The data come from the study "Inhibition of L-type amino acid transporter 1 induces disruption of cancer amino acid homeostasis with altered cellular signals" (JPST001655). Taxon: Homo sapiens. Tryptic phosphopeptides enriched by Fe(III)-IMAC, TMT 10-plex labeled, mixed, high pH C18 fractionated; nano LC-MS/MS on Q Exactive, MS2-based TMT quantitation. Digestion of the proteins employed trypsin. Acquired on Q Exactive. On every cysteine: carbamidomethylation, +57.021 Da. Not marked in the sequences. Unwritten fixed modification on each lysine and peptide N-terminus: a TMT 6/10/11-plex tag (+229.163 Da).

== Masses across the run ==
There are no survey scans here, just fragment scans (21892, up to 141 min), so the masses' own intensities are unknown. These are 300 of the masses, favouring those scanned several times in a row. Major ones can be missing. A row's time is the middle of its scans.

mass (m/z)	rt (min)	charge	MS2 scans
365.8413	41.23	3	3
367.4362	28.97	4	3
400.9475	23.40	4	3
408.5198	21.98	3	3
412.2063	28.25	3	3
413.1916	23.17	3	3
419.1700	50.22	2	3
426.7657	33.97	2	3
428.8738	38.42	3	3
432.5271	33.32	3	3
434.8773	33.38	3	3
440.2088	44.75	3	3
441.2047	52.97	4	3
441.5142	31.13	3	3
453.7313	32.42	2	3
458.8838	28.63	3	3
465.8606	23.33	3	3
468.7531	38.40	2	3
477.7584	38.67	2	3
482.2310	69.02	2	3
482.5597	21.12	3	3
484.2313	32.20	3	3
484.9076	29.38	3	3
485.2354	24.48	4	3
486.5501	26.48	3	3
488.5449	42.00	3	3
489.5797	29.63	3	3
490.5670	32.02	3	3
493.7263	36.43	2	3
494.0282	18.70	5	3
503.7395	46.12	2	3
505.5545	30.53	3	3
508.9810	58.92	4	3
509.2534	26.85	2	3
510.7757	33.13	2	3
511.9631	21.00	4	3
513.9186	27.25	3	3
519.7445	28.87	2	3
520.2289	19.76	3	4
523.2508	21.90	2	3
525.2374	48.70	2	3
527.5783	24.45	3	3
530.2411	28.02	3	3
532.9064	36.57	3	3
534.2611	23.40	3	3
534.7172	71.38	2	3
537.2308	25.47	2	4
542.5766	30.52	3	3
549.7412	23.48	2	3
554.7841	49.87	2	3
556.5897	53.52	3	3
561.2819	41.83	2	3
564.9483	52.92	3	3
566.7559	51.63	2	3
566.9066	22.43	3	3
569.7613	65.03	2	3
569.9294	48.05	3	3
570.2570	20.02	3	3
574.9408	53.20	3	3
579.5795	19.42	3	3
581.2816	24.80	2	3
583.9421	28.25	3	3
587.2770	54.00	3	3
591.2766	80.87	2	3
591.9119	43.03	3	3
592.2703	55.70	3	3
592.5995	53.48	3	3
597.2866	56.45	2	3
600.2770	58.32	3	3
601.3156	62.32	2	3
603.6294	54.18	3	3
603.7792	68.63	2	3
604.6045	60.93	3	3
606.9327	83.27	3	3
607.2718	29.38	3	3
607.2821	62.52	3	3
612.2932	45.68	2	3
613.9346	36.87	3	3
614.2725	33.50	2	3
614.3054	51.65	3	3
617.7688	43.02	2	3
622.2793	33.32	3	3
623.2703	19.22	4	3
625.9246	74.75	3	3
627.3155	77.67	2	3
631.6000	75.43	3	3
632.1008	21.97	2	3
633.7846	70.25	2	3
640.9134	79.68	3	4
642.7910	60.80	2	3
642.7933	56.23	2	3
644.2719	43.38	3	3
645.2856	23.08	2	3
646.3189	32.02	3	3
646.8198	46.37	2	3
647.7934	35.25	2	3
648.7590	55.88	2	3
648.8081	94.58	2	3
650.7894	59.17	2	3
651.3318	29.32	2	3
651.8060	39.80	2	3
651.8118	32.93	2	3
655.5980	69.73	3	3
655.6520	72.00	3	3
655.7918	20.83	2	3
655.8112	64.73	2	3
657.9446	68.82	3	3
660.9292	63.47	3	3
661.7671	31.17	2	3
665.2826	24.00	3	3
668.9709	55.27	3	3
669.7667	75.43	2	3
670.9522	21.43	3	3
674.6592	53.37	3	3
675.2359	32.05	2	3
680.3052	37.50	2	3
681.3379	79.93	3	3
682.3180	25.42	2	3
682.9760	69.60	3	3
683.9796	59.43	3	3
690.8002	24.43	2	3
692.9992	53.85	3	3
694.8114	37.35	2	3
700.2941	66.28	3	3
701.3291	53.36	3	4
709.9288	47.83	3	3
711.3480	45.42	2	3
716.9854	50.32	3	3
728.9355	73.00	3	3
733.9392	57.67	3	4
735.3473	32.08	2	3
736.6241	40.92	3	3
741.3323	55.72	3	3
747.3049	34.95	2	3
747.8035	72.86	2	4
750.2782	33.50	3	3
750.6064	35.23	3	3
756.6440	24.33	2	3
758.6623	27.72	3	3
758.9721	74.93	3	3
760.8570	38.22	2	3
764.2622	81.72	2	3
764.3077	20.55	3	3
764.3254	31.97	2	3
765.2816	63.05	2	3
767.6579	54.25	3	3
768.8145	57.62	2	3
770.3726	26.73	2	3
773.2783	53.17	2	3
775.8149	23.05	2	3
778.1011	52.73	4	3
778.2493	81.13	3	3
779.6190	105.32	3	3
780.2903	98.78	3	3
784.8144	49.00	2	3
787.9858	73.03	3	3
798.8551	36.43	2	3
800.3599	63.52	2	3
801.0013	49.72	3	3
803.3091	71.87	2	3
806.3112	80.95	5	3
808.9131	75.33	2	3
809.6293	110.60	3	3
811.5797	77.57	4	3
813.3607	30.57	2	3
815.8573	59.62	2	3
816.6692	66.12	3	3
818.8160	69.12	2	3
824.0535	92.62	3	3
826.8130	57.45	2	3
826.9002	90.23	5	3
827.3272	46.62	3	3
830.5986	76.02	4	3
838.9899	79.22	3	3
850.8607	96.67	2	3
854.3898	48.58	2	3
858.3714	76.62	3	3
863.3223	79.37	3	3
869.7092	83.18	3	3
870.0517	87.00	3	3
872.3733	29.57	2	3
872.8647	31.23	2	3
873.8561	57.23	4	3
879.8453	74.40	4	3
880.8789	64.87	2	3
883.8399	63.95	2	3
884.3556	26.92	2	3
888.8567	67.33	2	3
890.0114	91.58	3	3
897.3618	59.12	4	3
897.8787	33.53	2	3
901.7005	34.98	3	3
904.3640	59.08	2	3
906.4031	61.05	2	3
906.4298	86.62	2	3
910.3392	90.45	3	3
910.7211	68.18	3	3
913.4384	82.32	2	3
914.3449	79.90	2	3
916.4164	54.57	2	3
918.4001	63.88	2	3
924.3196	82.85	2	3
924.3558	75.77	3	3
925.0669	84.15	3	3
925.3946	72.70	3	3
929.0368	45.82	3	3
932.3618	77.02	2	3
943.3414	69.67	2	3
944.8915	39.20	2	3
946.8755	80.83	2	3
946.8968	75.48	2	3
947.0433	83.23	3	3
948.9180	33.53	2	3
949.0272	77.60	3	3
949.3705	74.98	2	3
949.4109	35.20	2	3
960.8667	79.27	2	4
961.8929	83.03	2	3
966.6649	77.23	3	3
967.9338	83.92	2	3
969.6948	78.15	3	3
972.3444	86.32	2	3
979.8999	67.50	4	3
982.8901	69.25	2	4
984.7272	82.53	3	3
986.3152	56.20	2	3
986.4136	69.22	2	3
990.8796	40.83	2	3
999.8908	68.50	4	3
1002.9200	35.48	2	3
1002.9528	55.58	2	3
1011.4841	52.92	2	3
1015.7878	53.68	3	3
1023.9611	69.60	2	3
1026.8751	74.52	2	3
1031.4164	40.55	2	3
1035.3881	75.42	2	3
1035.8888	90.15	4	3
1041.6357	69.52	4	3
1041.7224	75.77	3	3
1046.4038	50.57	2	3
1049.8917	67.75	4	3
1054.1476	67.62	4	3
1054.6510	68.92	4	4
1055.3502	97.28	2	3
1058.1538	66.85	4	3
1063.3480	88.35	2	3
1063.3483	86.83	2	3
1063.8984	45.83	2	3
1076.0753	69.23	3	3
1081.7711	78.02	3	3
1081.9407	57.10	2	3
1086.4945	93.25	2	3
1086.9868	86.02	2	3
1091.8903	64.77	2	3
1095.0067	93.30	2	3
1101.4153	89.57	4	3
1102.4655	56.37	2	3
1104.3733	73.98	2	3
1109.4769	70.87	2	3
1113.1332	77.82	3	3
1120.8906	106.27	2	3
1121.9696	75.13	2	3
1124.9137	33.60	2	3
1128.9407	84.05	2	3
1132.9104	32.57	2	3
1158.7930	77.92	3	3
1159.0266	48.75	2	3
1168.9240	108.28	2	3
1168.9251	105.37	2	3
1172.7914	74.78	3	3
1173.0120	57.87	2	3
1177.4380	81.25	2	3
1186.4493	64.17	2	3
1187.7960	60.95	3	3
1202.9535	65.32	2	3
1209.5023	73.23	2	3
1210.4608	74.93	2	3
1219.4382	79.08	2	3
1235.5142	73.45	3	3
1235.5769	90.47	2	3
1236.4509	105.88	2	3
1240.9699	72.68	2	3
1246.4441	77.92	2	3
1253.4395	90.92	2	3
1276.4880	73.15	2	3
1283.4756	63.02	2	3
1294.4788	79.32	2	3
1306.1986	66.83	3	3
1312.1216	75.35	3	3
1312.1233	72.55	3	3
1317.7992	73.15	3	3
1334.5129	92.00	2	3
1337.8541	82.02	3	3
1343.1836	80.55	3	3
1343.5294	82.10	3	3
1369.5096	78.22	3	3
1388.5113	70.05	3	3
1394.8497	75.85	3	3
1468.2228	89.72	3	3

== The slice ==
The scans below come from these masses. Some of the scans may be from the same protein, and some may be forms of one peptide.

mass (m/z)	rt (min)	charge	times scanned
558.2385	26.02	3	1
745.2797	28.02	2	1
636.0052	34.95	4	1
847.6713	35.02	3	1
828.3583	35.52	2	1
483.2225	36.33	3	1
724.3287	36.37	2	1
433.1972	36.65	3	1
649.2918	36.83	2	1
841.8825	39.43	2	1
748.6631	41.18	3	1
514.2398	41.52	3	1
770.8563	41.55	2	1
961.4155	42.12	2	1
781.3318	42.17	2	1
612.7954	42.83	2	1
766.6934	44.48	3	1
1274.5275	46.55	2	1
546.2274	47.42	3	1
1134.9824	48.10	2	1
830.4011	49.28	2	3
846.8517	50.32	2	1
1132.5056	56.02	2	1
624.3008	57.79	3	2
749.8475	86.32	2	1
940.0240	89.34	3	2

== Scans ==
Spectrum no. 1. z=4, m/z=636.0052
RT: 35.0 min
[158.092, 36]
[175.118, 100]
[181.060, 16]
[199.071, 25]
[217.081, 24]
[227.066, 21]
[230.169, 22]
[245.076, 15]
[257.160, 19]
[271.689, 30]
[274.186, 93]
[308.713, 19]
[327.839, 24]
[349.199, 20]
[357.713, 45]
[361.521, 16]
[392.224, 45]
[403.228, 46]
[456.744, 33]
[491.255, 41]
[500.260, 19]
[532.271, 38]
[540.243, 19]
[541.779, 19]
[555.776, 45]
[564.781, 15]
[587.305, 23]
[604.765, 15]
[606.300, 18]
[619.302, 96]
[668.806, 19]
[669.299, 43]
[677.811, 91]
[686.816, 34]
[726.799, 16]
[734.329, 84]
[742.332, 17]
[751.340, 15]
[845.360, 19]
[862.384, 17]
Sequences that fit:
1) RRGDS[Phospho]ES[Phospho]EEDEQDSEEVR | secure
Peak identities: y1 (175.12) | y2 (274.19) | y3 (403.23) | y4 (532.27) | y5 (619.30) | y6 (734.33) | y7 (862.38) | b2^2+ (271.69) | b4^2+ (357.71) | y1-NH3 (158.09) | y2-NH3 (257.16) | y7-NH3 (845.36) | b4-NH3^2+ (349.20) | b5-H3PO4^2+ (392.22) | b6-H3PO4^2+ (456.74) | b7-H3PO4^2+ (540.24) | b8-H3PO4^2+ (604.77) | b10-H3PO4^2+ (726.80) | internal SE-H2O (199.07) | internal SE (217.08) | internal ED-H2O (227.07) | internal ED (245.08) | intact tag (230.17)

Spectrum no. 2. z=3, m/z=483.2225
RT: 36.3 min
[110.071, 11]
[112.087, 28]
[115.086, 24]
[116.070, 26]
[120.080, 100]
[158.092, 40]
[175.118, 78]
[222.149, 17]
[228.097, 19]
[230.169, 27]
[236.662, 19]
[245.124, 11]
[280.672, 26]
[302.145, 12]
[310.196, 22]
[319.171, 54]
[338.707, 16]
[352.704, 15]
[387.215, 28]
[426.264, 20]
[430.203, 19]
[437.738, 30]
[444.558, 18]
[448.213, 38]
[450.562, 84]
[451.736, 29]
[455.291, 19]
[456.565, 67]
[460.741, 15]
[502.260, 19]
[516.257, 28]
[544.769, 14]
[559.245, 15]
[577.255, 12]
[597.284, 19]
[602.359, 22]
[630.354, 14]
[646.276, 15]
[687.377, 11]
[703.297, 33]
Sequences that fit:
1) GRGFGS[Phospho]EEGSR | secure
Peak identities: y1 (175.12) | y3 (319.17) | y4 (448.21) | y5 (577.26) | b2^2+ (222.15) | b5^2+ (352.70) | y1-NH3 (158.09) | y2-NH3 (245.12) | y3-NH3 (302.15) | y4-H2O (430.20) | y5-H2O (559.25) | y6-H3PO4 (646.28) | y7-H3PO4 (703.30) | b2-NH3 (426.26) | b4-NH3 (630.35) | b5-NH3 (687.38) | b6-H3PO4^2+ (387.22) | b7-H3PO4^2+ (451.74) | b8-H3PO4^2+ (516.26) | b9-H3PO4^2+ (544.77) | prec-H3PO4^3+ (450.56) | imm R-NH3 (112.09) | imm F (120.08) | intact tag (230.17)

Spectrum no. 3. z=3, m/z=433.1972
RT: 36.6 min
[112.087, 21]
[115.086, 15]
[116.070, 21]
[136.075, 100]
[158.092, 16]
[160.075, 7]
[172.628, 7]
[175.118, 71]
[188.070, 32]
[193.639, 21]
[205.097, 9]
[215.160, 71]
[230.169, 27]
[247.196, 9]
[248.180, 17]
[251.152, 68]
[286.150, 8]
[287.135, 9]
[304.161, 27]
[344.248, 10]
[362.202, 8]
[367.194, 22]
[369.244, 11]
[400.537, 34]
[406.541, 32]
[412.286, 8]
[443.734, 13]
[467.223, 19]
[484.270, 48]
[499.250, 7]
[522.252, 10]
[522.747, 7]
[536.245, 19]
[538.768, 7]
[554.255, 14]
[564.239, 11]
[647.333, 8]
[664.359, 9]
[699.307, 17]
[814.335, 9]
Sequences that fit:
1) RDYS[Phospho]YER | secure
Peak identities: y1 (175.12) | y2 (304.16) | y3 (467.22) | b1^2+ (193.64) | b2^2+ (251.15) | b3 (664.36) | y1-NH3 (158.09) | y2-H2O (286.15) | y2-NH3 (287.14) | y4-H3PO4 (536.25) | y5-H3PO4 (699.31) | b2-NH3 (484.27) | b3-NH3 (647.33) | b4-NH3 (814.34) | b4-H3PO4^2+ (367.19) | prec-H3PO4^3+ (400.54) | imm R-NH3 (112.09) | imm Y (136.08) | intact tag (230.17)

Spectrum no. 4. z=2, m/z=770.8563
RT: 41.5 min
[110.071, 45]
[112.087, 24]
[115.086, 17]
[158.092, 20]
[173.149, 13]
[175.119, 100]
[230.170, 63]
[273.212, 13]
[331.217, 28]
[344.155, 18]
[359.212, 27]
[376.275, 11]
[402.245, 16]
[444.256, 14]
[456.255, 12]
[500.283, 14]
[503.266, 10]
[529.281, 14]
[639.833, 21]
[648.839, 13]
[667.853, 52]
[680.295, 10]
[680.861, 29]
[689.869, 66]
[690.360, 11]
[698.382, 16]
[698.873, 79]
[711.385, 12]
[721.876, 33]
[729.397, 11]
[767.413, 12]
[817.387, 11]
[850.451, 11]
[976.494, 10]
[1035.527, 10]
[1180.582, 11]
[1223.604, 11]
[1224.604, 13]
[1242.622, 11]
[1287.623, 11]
Sequences that fit:
1) ETS[Phospho]M[Oxidation]VHELNR | uncertain
2) ET[Phospho]SM[Oxidation]VHELNR | outside chance
Peak identities for the leading candidate: y1 (175.12) | y3 (402.25) | y6 (767.41) | b1 (359.21) | y1-NH3 (158.09) | y7-CH4SO (850.45) | b3-H3PO4 (529.28) | a1 (331.22) | prec-H3PO4^2+ (721.88) | imm H (110.07) | imm R-NH3 (112.09) | intact tag (230.17)

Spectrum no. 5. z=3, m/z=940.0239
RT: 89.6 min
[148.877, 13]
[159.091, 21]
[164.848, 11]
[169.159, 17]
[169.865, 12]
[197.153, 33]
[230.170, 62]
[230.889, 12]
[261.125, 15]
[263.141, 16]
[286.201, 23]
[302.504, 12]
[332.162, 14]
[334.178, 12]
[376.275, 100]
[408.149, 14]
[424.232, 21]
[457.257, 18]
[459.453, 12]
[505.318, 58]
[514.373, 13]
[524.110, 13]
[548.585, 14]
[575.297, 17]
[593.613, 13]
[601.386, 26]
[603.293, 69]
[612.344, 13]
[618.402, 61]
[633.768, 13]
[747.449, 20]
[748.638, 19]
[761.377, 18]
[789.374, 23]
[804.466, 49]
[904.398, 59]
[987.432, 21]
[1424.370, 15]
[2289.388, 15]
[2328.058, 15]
Sequences that fit:
1) DSGNWDT[Phospho]S[Phospho]GS[Phospho]ELS[Phospho]EGELEK | probable
Peak identities: y1 (376.28) | y2 (505.32) | y3 (618.40) | y4 (747.45) | y5 (804.47) | b4 (603.29) | b5 (789.37) | b6 (904.40) | b7-H3PO4 (987.43) | a4 (575.30) | a5 (761.38) | imm W (159.09) | intact tag (230.17)

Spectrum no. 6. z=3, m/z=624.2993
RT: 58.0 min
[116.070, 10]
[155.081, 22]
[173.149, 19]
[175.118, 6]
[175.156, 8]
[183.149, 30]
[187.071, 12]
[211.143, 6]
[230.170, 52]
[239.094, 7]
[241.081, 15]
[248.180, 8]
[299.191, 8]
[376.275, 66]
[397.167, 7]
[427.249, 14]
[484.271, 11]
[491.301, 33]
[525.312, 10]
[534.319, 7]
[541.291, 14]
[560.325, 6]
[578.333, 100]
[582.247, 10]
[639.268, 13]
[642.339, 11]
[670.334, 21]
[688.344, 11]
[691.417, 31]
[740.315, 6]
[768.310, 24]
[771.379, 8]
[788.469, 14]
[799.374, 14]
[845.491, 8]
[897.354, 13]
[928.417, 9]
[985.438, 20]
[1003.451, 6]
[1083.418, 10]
Sequences that fit:
1) S[Phospho]QGGEEEGPLSDK | secure
Peak identities: y1 (376.28) | y2 (491.30) | y3 (578.33) | y4 (691.42) | y5 (788.47) | y6 (845.49) | b1 (397.17) | b3 (582.25) | b4 (639.27) | b5 (768.31) | b6 (897.35) | b8 (1083.42) | y3-H2O (560.33) | b2-H3PO4 (427.25) | b3-H3PO4 (484.27) | b4-H3PO4 (541.29) | b5-H3PO4 (670.33) | b6-H3PO4 (799.37) | b7-H3PO4 (928.42) | b8-H3PO4 (985.44) | a5 (740.32) | internal GP (155.08) | internal PL-CO (183.15) | internal GE (187.07) | internal PL (211.14) | intact tag (230.17)

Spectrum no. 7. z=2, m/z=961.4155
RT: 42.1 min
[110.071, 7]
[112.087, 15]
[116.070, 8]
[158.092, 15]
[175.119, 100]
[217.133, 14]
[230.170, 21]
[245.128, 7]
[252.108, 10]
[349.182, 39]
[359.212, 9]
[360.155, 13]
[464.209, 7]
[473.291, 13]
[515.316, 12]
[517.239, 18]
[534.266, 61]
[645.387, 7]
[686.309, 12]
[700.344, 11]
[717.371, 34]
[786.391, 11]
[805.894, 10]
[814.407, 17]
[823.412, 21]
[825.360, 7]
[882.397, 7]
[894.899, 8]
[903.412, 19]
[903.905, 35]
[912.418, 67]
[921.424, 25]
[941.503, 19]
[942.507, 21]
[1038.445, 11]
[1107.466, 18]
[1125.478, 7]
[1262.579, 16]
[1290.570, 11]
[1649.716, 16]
Sequences that fit:
1) ERSDS[Phospho]GGSSSEPFDR | probable
Peak identities: y1 (175.12) | y4 (534.27) | y10 (1038.45) | b1 (359.21) | b2 (515.32) | b4 (717.37) | y1-NH3 (158.09) | y4-NH3 (517.24) | y11-H3PO4 (1107.47) | b4-NH3 (700.34) | b5-H3PO4 (786.39) | b11-H3PO4 (1290.57) | b14-H3PO4 (1649.72) | b14-H3PO4^2+ (825.36) | prec-H3PO4^2+ (912.42) | internal PF-CO (217.13) | internal PF (245.13) | internal PFD (360.16) | imm R-NH3 (112.09) | intact tag (230.17)

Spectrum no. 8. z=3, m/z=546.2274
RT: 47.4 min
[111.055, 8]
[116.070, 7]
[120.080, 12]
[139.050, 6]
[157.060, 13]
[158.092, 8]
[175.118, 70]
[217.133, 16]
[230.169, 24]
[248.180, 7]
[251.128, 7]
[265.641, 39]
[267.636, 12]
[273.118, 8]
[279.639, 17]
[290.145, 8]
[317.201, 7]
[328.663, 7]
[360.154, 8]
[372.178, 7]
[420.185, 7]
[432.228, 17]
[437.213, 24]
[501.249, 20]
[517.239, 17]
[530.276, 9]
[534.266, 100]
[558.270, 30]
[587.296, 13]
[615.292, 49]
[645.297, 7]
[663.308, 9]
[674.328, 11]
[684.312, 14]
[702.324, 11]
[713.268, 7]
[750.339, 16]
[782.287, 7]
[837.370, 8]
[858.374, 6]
Sequences that fit:
1) SDS[Phospho]GGSSSEPFDR | secure
Peak identities: y1 (175.12) | y2 (290.15) | y3 (437.21) | y4 (534.27) | y4^2+ (267.64) | y5 (663.31) | y6 (750.34) | y7 (837.37) | b1 (317.20) | b2 (432.23) | b5 (713.27) | y1-NH3 (158.09) | y2-NH3 (273.12) | y3-NH3 (420.19) | y4-NH3 (517.24) | y5-H2O (645.30) | b3-H3PO4 (501.25) | b4-H3PO4 (558.27) | b5-H3PO4 (615.29) | b6-H3PO4 (702.32) | b6-H2O (782.29) | internal PFD (360.15) | imm F (120.08) | intact tag (230.17)

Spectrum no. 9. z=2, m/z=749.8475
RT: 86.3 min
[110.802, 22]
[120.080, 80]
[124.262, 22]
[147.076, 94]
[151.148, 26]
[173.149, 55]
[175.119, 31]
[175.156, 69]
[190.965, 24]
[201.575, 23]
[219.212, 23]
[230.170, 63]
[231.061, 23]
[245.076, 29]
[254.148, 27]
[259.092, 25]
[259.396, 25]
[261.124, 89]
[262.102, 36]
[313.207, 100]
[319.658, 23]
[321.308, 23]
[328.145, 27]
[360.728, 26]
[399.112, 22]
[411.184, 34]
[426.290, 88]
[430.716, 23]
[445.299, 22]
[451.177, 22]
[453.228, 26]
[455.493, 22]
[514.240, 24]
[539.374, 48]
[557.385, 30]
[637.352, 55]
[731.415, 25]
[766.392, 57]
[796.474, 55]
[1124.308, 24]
Sequences that fit:
1) T[Phospho]LLEQLDDDQ | secure
Peak identities: y1 (147.08) | y2 (262.10) | b1 (411.18) | b3 (637.35) | b4 (766.39) | y2-NH3 (245.08) | b2-H3PO4 (426.29) | b3-H3PO4 (539.37) | b5-H3PO4 (796.47) | intact tag (230.17)

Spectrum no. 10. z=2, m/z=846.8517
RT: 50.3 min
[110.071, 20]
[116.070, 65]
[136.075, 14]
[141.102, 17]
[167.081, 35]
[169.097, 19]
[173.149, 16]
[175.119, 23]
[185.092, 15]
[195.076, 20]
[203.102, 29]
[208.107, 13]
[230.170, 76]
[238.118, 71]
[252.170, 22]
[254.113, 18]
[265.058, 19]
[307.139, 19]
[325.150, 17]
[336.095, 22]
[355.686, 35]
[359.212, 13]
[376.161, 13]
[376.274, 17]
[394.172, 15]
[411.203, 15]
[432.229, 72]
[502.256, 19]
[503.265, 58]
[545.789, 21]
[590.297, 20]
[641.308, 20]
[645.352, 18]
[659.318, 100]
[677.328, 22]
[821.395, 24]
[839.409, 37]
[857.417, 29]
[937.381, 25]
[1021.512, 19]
Sequences that fit:
1) SDASS[Phospho]PTIS[Phospho]PASSP | uncertain
2) SDASSPTIS[Phospho]PASS[Phospho]P | outside chance
3) SDASSPT[Phospho]IS[Phospho]PASSP | outside chance
4) SDASSPTIS[Phospho]PAS[Phospho]SP | outside chance
Peak identities for the leading candidate: y1 (116.07) | y2 (203.10) | b2 (432.23) | b3 (503.27) | b4 (590.30) | y2-H2O (185.09) | b5-H3PO4 (659.32) | b7-H3PO4 (857.42) | b7-H2O (937.38) | internal S[Phospho]PA (336.10) | intact tag (230.17)

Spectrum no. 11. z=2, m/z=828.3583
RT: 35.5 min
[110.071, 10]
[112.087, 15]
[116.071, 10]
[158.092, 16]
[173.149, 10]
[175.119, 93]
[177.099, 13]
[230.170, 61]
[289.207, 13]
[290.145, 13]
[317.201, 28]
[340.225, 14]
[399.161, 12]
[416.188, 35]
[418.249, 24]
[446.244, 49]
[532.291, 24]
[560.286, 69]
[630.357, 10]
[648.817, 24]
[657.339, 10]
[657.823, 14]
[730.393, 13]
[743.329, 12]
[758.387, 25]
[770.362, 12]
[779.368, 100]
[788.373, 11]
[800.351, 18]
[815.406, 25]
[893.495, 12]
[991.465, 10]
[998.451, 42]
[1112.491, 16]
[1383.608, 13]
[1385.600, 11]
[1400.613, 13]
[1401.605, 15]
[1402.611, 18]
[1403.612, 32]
Sequences that fit:
1) SENPTGPTEGS[Phospho]DR | secure
Peak identities: y1 (175.12) | y2 (290.15) | b1 (317.20) | b2 (446.24) | b3 (560.29) | b4 (657.34) | b5 (758.39) | b6 (815.41) | y1-NH3 (158.09) | y4-H3PO4 (416.19) | y7-H3PO4 (743.33) | y8-H3PO4 (800.35) | y10-H3PO4 (998.45) | y11-H3PO4 (1112.49) | b12-H3PO4 (1383.61) | a1 (289.21) | a2 (418.25) | a3 (532.29) | a5 (730.39) | prec-H3PO4^2+ (779.37) | imm R-NH3 (112.09) | intact tag (230.17)

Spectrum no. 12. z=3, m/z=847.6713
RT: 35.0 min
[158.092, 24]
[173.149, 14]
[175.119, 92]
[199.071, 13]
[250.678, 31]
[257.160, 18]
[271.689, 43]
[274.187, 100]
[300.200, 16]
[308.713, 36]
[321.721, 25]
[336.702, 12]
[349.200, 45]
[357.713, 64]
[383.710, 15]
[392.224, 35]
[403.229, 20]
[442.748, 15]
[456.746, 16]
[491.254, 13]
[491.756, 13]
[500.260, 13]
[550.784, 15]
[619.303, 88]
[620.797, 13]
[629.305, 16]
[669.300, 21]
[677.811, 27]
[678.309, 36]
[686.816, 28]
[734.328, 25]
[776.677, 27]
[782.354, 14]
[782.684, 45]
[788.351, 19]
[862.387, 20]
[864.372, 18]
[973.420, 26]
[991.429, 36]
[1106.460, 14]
The same neutral mass as scan 1, at another charge and at about the same time. The peaks in common include scan 1's b2^2+, b4^2+, y1, y2, y3, y5, y6 and y7.
Sequences that fit:
1) RRGDS[Phospho]ES[Phospho]EEDEQDSEEVR | secure
Peak identities: y1 (175.12) | y2 (274.19) | y3 (403.23) | y5 (619.30) | y6 (734.33) | y7 (862.39) | y8 (991.43) | y9 (1106.46) | b2^2+ (271.69) | b3^2+ (300.20) | b4^2+ (357.71) | y1-NH3 (158.09) | y2-NH3 (257.16) | y8-H2O (973.42) | b4-NH3^2+ (349.20) | b5-H3PO4^2+ (392.22) | b6-H3PO4^2+ (456.75)

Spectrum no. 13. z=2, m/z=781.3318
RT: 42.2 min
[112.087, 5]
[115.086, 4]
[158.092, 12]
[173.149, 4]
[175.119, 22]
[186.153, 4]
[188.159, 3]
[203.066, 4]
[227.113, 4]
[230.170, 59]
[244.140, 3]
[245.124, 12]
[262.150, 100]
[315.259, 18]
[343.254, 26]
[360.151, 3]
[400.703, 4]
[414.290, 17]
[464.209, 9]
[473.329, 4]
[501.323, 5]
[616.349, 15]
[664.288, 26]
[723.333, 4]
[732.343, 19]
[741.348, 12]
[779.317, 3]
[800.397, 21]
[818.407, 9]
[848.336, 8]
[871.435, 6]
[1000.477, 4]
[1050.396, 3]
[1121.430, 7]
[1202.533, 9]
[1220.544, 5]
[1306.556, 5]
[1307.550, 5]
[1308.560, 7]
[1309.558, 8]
Sequences that fit:
1) LASDS[Phospho]DAESDSR | secure
Peak identities: y1 (175.12) | y2 (262.15) | y4 (464.21) | y6 (664.29) | y7 (779.32) | b1 (343.25) | b2 (414.29) | b3 (501.32) | b4 (616.35) | y1-NH3 (158.09) | y2-H2O (244.14) | y2-NH3 (245.12) | y3-NH3 (360.15) | y8-H3PO4 (848.34) | y10-H3PO4 (1050.40) | y11-H3PO4 (1121.43) | b6-H3PO4 (800.40) | b7-H3PO4 (871.44) | b8-H3PO4 (1000.48) | b10-H3PO4 (1202.53) | a1 (315.26) | a3 (473.33) | prec-H3PO4^2+ (732.34) | internal SD (203.07) | imm R-NH3 (112.09) | intact tag (230.17)

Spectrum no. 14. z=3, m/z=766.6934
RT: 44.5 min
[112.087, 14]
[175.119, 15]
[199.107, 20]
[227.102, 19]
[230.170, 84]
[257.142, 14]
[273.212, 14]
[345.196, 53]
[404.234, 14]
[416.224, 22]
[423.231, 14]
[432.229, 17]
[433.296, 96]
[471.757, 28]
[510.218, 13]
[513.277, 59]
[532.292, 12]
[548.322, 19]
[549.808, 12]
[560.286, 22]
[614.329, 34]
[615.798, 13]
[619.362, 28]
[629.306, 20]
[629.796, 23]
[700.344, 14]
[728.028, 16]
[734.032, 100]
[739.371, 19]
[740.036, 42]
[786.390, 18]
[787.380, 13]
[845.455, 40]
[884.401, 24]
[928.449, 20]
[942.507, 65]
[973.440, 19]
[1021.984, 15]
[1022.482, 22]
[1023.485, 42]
Sequences that fit:
1) DSQS[Phospho]ASGEERPPEADGK | probable
2) DSQSAS[Phospho]GEERPPEADGK | outside chance
Peak identities for the leading candidate: y2 (433.30) | y3 (548.32) | y4 (619.36) | y6 (845.46) | y6^2+ (423.23) | y7 (942.51) | y7^2+ (471.76) | y8^2+ (549.81) | y9^2+ (614.33) | y13^2+ (786.39) | b1 (345.20) | b2 (432.23) | b3 (560.29) | y16-H3PO4^2+ (928.45) | b4-H3PO4 (629.31) | b5-H3PO4 (700.34) | b6-H3PO4 (787.38) | b8-H3PO4 (973.44) | b10-H3PO4^2+ (629.80) | b15-H3PO4^2+ (884.40) | a2 (404.23) | a3 (532.29) | prec-H3PO4^3+ (734.03) | internal PE-CO (199.11) | internal PE (227.10) | internal PPEAD (510.22) | imm R-NH3 (112.09) | intact tag (230.17)

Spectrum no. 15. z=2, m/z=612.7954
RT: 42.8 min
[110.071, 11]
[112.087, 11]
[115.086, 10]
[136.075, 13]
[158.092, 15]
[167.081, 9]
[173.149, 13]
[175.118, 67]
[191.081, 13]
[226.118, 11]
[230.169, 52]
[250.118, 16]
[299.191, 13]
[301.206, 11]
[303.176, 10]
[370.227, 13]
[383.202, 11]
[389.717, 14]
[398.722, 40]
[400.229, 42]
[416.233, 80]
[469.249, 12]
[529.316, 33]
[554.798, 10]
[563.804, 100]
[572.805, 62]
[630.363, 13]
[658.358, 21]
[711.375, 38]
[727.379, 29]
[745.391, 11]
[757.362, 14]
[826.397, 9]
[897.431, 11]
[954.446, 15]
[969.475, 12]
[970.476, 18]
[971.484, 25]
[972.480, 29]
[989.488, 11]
Sequences that fit:
1) ADLES[Phospho]PQR | secure
Peak identities: y1 (175.12) | y2 (303.18) | y3 (400.23) | b1 (301.21) | b2 (416.23) | b3 (529.32) | b4 (658.36) | y1-NH3 (158.09) | y3-NH3 (383.20) | y4-H3PO4 (469.25) | y6-H3PO4 (711.38) | y7-H3PO4 (826.40) | b5-H3PO4 (727.38) | a4 (630.36) | prec-H3PO4^2+ (563.80) | internal PQ (226.12) | imm R-NH3 (112.09) | intact tag (230.17)

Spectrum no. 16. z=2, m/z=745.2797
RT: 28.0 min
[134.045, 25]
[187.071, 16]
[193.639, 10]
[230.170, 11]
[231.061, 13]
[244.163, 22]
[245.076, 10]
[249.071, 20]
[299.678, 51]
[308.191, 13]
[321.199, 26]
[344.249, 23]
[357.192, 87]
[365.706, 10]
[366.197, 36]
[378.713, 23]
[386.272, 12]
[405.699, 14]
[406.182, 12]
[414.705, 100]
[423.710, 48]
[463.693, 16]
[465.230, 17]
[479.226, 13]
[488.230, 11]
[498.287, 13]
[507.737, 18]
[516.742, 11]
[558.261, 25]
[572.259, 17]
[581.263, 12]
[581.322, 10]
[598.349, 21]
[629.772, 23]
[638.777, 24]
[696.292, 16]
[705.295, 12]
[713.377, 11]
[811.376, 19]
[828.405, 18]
Sequences that fit:
1) RET[Phospho]DDEGEDD | secure
Peak identities: y1 (134.05) | y2 (249.07) | b1 (386.27) | b5^2+ (463.69) | y2-H2O (231.06) | b2-NH3 (498.29) | b3-H3PO4 (598.35) | b4-H3PO4 (713.38) | b5-H3PO4 (828.41) | b5-H3PO4^2+ (414.71) | b6-H3PO4^2+ (479.23) | b7-H3PO4^2+ (507.74) | b8-H3PO4^2+ (572.26) | b9-H3PO4^2+ (629.77) | prec-H3PO4^2+ (696.29) | intact tag (230.17)

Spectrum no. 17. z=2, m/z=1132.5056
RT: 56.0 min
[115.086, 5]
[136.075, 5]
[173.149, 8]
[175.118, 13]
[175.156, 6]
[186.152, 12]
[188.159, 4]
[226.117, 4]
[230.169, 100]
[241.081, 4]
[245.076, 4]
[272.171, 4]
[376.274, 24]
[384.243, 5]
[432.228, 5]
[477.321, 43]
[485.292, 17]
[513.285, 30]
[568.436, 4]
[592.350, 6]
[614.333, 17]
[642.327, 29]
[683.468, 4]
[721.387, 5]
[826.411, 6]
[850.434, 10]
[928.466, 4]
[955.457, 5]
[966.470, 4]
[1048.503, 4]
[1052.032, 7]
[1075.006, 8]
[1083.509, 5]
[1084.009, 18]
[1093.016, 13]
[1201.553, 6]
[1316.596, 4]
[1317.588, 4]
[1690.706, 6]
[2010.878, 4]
Sequences that fit:
1) PGEEPSEYT[Phospho]DEEDTK | secure
Peak identities: y1 (376.27) | y2 (477.32) | y3 (592.35) | y4 (721.39) | y5 (850.43) | b2 (384.24) | b3 (513.29) | b4 (642.33) | b6 (826.41) | b7 (955.46) | y7-H3PO4 (1048.50) | b9-H3PO4 (1201.55) | a3 (485.29) | a4 (614.33) | prec-H3PO4^2+ (1083.51) | internal DE (245.08) | imm Y (136.08) | intact tag (230.17)

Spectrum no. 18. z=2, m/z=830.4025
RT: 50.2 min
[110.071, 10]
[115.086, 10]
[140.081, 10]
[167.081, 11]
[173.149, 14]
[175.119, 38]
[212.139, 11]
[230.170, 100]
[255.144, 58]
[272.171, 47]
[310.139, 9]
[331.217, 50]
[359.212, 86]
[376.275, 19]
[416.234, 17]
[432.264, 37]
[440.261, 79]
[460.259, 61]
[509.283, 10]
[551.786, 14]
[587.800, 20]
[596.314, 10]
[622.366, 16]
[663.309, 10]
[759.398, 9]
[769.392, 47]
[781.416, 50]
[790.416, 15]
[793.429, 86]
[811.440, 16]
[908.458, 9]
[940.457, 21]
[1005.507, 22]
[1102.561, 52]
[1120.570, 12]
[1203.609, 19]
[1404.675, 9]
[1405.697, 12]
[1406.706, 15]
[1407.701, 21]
Sequences that fit:
1) ETPPN[Deamidated]GNLS[Phospho]PAPR | probable
Peak identities: y1 (175.12) | y2 (272.17) | y4 (440.26) | b1 (359.21) | b2 (460.26) | b5 (769.39) | b7 (940.46) | y2-NH3 (255.14) | y5-H3PO4 (509.28) | y6-H3PO4 (622.37) | y8-H3PO4 (793.43) | y9-H3PO4 (908.46) | y10-H3PO4 (1005.51) | y11-H3PO4 (1102.56) | y11-H3PO4^2+ (551.79) | y12-H3PO4 (1203.61) | a1 (331.22) | a2 (432.26) | prec-H3PO4^2+ (781.42) | internal PPN[Deamidated] (310.14) | intact tag (230.17)

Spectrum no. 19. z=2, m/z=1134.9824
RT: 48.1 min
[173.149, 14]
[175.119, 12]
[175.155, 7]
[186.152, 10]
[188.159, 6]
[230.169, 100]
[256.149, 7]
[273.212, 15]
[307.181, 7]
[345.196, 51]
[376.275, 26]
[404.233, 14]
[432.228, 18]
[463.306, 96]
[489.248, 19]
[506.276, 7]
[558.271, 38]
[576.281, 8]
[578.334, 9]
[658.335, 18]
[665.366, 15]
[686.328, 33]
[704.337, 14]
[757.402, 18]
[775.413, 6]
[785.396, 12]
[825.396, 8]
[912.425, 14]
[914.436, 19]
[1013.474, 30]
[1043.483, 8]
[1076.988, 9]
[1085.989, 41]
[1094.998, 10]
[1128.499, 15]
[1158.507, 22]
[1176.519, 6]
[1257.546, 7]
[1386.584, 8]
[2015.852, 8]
Sequences that fit:
1) DSGS[Phospho]QVEEDTSCSDSK | secure
Peak identities: y1 (376.28) | y2 (463.31) | y3 (578.33) | y4 (665.37) | y5 (825.40) | y6 (912.43) | y7 (1013.47) | y8 (1128.50) | y9 (1257.55) | y10 (1386.58) | b1 (345.20) | b2 (432.23) | b3 (489.25) | b4-H3PO4 (558.27) | b5-H3PO4 (686.33) | b6-H3PO4 (785.40) | b7-H3PO4 (914.44) | b8-H3PO4 (1043.48) | b9-H3PO4 (1158.51) | a2 (404.23) | prec-H3PO4^2+ (1085.99) | intact tag (230.17)

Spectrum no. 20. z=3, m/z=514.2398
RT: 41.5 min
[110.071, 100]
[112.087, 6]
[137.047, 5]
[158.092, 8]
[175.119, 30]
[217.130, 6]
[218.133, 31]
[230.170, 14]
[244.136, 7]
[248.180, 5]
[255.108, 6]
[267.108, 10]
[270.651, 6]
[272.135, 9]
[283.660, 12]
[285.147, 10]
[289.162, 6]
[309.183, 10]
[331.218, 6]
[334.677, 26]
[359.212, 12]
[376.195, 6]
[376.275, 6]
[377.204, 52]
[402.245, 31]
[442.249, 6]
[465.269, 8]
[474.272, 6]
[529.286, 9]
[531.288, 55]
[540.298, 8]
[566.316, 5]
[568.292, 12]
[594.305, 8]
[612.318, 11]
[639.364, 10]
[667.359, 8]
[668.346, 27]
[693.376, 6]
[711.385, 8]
Sequences that fit:
1) ETS[Phospho]M[Oxidation]VHELNR | uncertain
2) ET[Phospho]SM[Oxidation]VHELNR | uncertain
Peak identities for the leading candidate: y1 (175.12) | y2 (289.16) | y3 (402.25) | y4 (531.29) | y5 (668.35) | y5^2+ (334.68) | b1 (359.21) | y1-NH3 (158.09) | y2-NH3 (272.14) | b2-H2O (442.25) | b3-H3PO4 (529.29) | a1 (331.22) | internal HE (267.11) | imm H (110.07) | imm R-NH3 (112.09) | intact tag (230.17)

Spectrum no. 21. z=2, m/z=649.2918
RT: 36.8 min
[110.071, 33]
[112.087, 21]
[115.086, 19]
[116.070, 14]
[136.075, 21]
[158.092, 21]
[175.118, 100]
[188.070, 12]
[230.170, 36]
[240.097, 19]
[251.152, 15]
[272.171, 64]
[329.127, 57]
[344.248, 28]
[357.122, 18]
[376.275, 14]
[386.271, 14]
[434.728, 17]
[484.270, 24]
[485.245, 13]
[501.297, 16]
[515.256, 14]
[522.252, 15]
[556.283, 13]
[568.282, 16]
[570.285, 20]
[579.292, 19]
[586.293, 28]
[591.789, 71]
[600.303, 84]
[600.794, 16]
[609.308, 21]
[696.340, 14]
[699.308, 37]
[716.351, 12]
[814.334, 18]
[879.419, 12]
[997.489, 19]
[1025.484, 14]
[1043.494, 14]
Sequences that fit:
1) RDYS[Phospho]YER | probable
Peak identities: y1 (175.12) | b1 (386.27) | b2 (501.30) | y1-NH3 (158.09) | y5-H3PO4 (699.31) | b2-NH3 (484.27) | b4-NH3 (814.33) | b6-H3PO4 (1025.48) | prec-H3PO4^2+ (600.30) | imm R-NH3 (112.09) | imm Y (136.08) | intact tag (230.17)

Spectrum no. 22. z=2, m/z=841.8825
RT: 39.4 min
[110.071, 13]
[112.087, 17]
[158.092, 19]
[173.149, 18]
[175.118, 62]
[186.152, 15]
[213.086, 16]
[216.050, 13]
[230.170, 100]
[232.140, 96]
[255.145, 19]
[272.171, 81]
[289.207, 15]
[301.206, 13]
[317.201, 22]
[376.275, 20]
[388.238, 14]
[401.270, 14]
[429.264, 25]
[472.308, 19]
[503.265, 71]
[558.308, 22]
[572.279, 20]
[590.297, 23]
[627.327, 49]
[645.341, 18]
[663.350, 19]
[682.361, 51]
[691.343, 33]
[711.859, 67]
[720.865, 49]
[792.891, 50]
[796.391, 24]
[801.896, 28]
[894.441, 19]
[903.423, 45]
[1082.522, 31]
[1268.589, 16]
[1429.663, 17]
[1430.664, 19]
Sequences that fit:
1) SADSTPDVNQS[Phospho]PR | secure
Peak identities: y1 (175.12) | y2 (272.17) | b1 (317.20) | b2 (388.24) | b3 (503.27) | b4 (590.30) | b5 (691.34) | b7 (903.42) | y1-NH3 (158.09) | y2-NH3 (255.15) | y6-H3PO4 (682.36) | y8-H3PO4 (894.44) | y10-H3PO4 (1082.52) | y12-H3PO4 (1268.59) | a1 (289.21) | a5 (663.35) | prec-H3PO4^2+ (792.89) | internal PD (213.09) | imm R-NH3 (112.09) | intact tag (230.17)

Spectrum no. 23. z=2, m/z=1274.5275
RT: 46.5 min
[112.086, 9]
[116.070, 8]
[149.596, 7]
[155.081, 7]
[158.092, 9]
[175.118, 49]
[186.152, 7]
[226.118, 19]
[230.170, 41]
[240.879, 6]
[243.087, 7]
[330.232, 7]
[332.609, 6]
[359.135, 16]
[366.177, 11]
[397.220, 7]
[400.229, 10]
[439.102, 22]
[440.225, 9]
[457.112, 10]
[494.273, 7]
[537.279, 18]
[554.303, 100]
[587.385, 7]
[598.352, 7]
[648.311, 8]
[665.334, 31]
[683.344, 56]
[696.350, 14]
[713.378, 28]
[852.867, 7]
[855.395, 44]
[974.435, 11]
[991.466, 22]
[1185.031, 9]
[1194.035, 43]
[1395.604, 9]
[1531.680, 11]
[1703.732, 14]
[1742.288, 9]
Sequences that fit:
1) M[Oxidation]REDYDS[Phospho]VEQDGDEPGPQR | probable
2) M[Oxidation]REDY[Phospho]DSVEQDGDEPGPQR | outside chance
Peak identities for the leading candidate: y1 (175.12) | y3 (400.23) | y5 (554.30) | y6 (683.34) | y8 (855.40) | y1-NH3 (158.09) | y4-NH3 (440.23) | y5-NH3 (537.28) | y6-H2O (665.33) | y13-H3PO4 (1395.60) | b3-CH4SO (598.35) | b4-CH4SO (713.38) | b6-CH4SO (991.47) | internal PG (155.08) | internal PQ (226.12) | imm R-NH3 (112.09) | intact tag (230.17)

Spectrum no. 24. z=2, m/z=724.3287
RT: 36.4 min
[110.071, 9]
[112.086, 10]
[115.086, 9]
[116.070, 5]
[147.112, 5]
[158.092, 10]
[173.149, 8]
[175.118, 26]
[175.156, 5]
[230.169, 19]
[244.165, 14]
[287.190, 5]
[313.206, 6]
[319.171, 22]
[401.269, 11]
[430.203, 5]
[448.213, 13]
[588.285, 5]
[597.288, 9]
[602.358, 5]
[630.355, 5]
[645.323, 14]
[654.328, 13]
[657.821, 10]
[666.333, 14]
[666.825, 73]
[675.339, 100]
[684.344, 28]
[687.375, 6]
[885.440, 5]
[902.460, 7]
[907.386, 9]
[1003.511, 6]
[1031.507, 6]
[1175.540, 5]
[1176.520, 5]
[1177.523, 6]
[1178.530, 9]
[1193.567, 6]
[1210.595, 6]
The same neutral mass as scan 2, in a different charge state and at about the same time. Shared peaks include that scan's y1, y3 and y4.
Sequences that fit:
1) GRGFGS[Phospho]EEGSR | secure
Peak identities: y1 (175.12) | y3 (319.17) | y4 (448.21) | b1 (287.19) | y1-NH3 (158.09) | y4-H2O (430.20) | y9-H3PO4 (907.39) | b4-NH3 (630.36) | b5-NH3 (687.38) | b7-H3PO4 (902.46) | b8-H3PO4 (1031.51) | b10-H3PO4^2+ (588.29) | prec-H3PO4^2+ (675.34) | imm R-NH3 (112.09) | intact tag (230.17)

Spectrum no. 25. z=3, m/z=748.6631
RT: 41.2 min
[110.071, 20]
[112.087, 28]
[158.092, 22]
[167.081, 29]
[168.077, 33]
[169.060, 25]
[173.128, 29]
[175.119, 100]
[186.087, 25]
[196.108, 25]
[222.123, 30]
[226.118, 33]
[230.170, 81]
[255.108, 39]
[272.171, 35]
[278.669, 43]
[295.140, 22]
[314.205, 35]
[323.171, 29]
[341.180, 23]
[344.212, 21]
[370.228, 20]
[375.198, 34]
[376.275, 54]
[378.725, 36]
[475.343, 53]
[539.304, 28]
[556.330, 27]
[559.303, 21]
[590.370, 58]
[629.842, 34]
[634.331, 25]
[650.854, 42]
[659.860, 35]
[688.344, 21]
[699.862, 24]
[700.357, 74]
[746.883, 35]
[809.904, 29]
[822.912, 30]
Sequences that fit: unidentified

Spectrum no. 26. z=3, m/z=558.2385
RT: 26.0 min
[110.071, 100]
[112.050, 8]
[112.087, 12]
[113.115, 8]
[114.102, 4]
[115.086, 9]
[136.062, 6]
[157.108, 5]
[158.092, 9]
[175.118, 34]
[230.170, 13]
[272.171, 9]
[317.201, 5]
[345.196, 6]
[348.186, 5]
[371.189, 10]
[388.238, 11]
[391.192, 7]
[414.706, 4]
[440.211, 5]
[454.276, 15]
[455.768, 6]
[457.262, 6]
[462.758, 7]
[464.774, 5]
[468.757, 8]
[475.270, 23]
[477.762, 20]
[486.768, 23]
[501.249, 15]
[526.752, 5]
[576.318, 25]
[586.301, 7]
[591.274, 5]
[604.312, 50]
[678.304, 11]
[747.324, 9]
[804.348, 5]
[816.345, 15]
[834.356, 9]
Sequences that fit:
1) SASEHSS[Phospho]SAESER | probable
2) SASEHSSS[Phospho]AESER | outside chance
Peak identities for the leading candidate: y1 (175.12) | y3 (391.19) | y5 (591.27) | y6 (678.30) | b1 (317.20) | b2 (388.24) | b3 (475.27) | b4 (604.31) | b5^2+ (371.19) | b6^2+ (414.71) | y1-H2O (157.11) | y1-NH3 (158.09) | y7-H3PO4 (747.32) | y8-H3PO4 (834.36) | b3-H2O (457.26) | b4-H2O (586.30) | a4 (576.32) | imm H (110.07) | imm R-NH3 (112.09) | intact tag (230.17)

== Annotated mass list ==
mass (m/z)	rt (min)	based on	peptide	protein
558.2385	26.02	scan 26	SASEHSS[Phospho]SAESER (site uncertain)	PRPF40A
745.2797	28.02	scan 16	RET[Phospho]DDEGEDD	ANP32B
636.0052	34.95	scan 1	RRGDS[Phospho]ES[Phospho]EEDEQDSEEVR	C9orf78
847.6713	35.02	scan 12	RRGDS[Phospho]ES[Phospho]EEDEQDSEEVR	C9orf78
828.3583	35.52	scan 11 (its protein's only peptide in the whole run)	SENPTGPTEGS[Phospho]DR	LPAR1 (rests on one peptide)
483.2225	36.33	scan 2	GRGFGS[Phospho]EEGSR	RBM8A
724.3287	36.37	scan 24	GRGFGS[Phospho]EEGSR	RBM8A
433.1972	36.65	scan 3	RDYS[Phospho]YER	PRRC2A
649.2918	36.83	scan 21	RDYS[Phospho]YER	PRRC2A
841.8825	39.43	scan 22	SADSTPDVNQS[Phospho]PR	MADD
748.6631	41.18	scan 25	unknown	-
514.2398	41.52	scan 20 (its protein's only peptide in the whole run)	ETS[Phospho]M[Oxidation]VHELNR (site uncertain)	SEC61A1 (rests on one peptide)
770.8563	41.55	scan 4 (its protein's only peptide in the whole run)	ETS[Phospho]M[Oxidation]VHELNR (site uncertain)	SEC61A1 (rests on one peptide)
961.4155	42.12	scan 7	ERSDS[Phospho]GGSSSEPFDR	PRRC2A
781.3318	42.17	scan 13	LASDS[Phospho]DAESDSR	MADD
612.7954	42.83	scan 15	ADLES[Phospho]PQR	KLF13
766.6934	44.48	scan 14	DSQS[Phospho]ASGEERPPEADGK (site uncertain)	PRRC2A
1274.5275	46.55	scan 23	M[Oxidation]REDYDS[Phospho]VEQDGDEPGPQR (site uncertain)	RBM8A
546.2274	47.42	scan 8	SDS[Phospho]GGSSSEPFDR	PRRC2A
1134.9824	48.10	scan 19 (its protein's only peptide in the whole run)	DSGS[Phospho]QVEEDTSCSDSK	PDE4D (rests on one peptide)
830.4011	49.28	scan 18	ETPPN[Deamidated]GNLS[Phospho]PAPR	PRRC2A
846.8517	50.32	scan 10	SDASS[Phospho]PTIS[Phospho]PASSP (site uncertain)	KLF13
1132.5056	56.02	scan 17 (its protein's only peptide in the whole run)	PGEEPSEYT[Phospho]DEEDTK	PGRMC2 (rests on one peptide)
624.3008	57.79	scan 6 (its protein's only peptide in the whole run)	S[Phospho]QGGEEEGPLSDK	MAF1 (rests on one peptide)
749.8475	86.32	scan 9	T[Phospho]LLEQLDDDQ	PRPF40A
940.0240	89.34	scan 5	DSGNWDT[Phospho]S[Phospho]GS[Phospho]ELS[Phospho]EGELEK	PRPF40A

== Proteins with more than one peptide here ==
- Scans 2, 23 and 24: 2 peptides of RNA-binding protein 8A (RBM8A, Q9Y5S9). These scans cover residues 37-47 and 50-68 of its 174 residues.
- Scans 3, 7, 8, 14, 18 and 21: 5 peptides of Protein PRRC2A (PRRC2A, P48634). These scans cover residues 360-376, 757-771, 996-1008 and 1011-1017 of its 2157 residues.
- Scans 5, 9 and 26: 3 peptides of Pre-mRNA-processing factor 40 homolog A (PRPF40A, O75400). These scans cover residues 852-864, 926-944 and 948-957 of its 957 residues.
- Scans 10 and 15: 2 peptides of Krueppel-like factor 13 (KLF13, Q9Y2Y9). These scans cover residues 158-165 and 275-288 of its 288 residues.
- Scans 13 and 22: 2 peptides of MAP kinase-activating death domain protein (MADD, Q8WXG6). These scans cover residues 146-158 and 816-827 of its 1647 residues.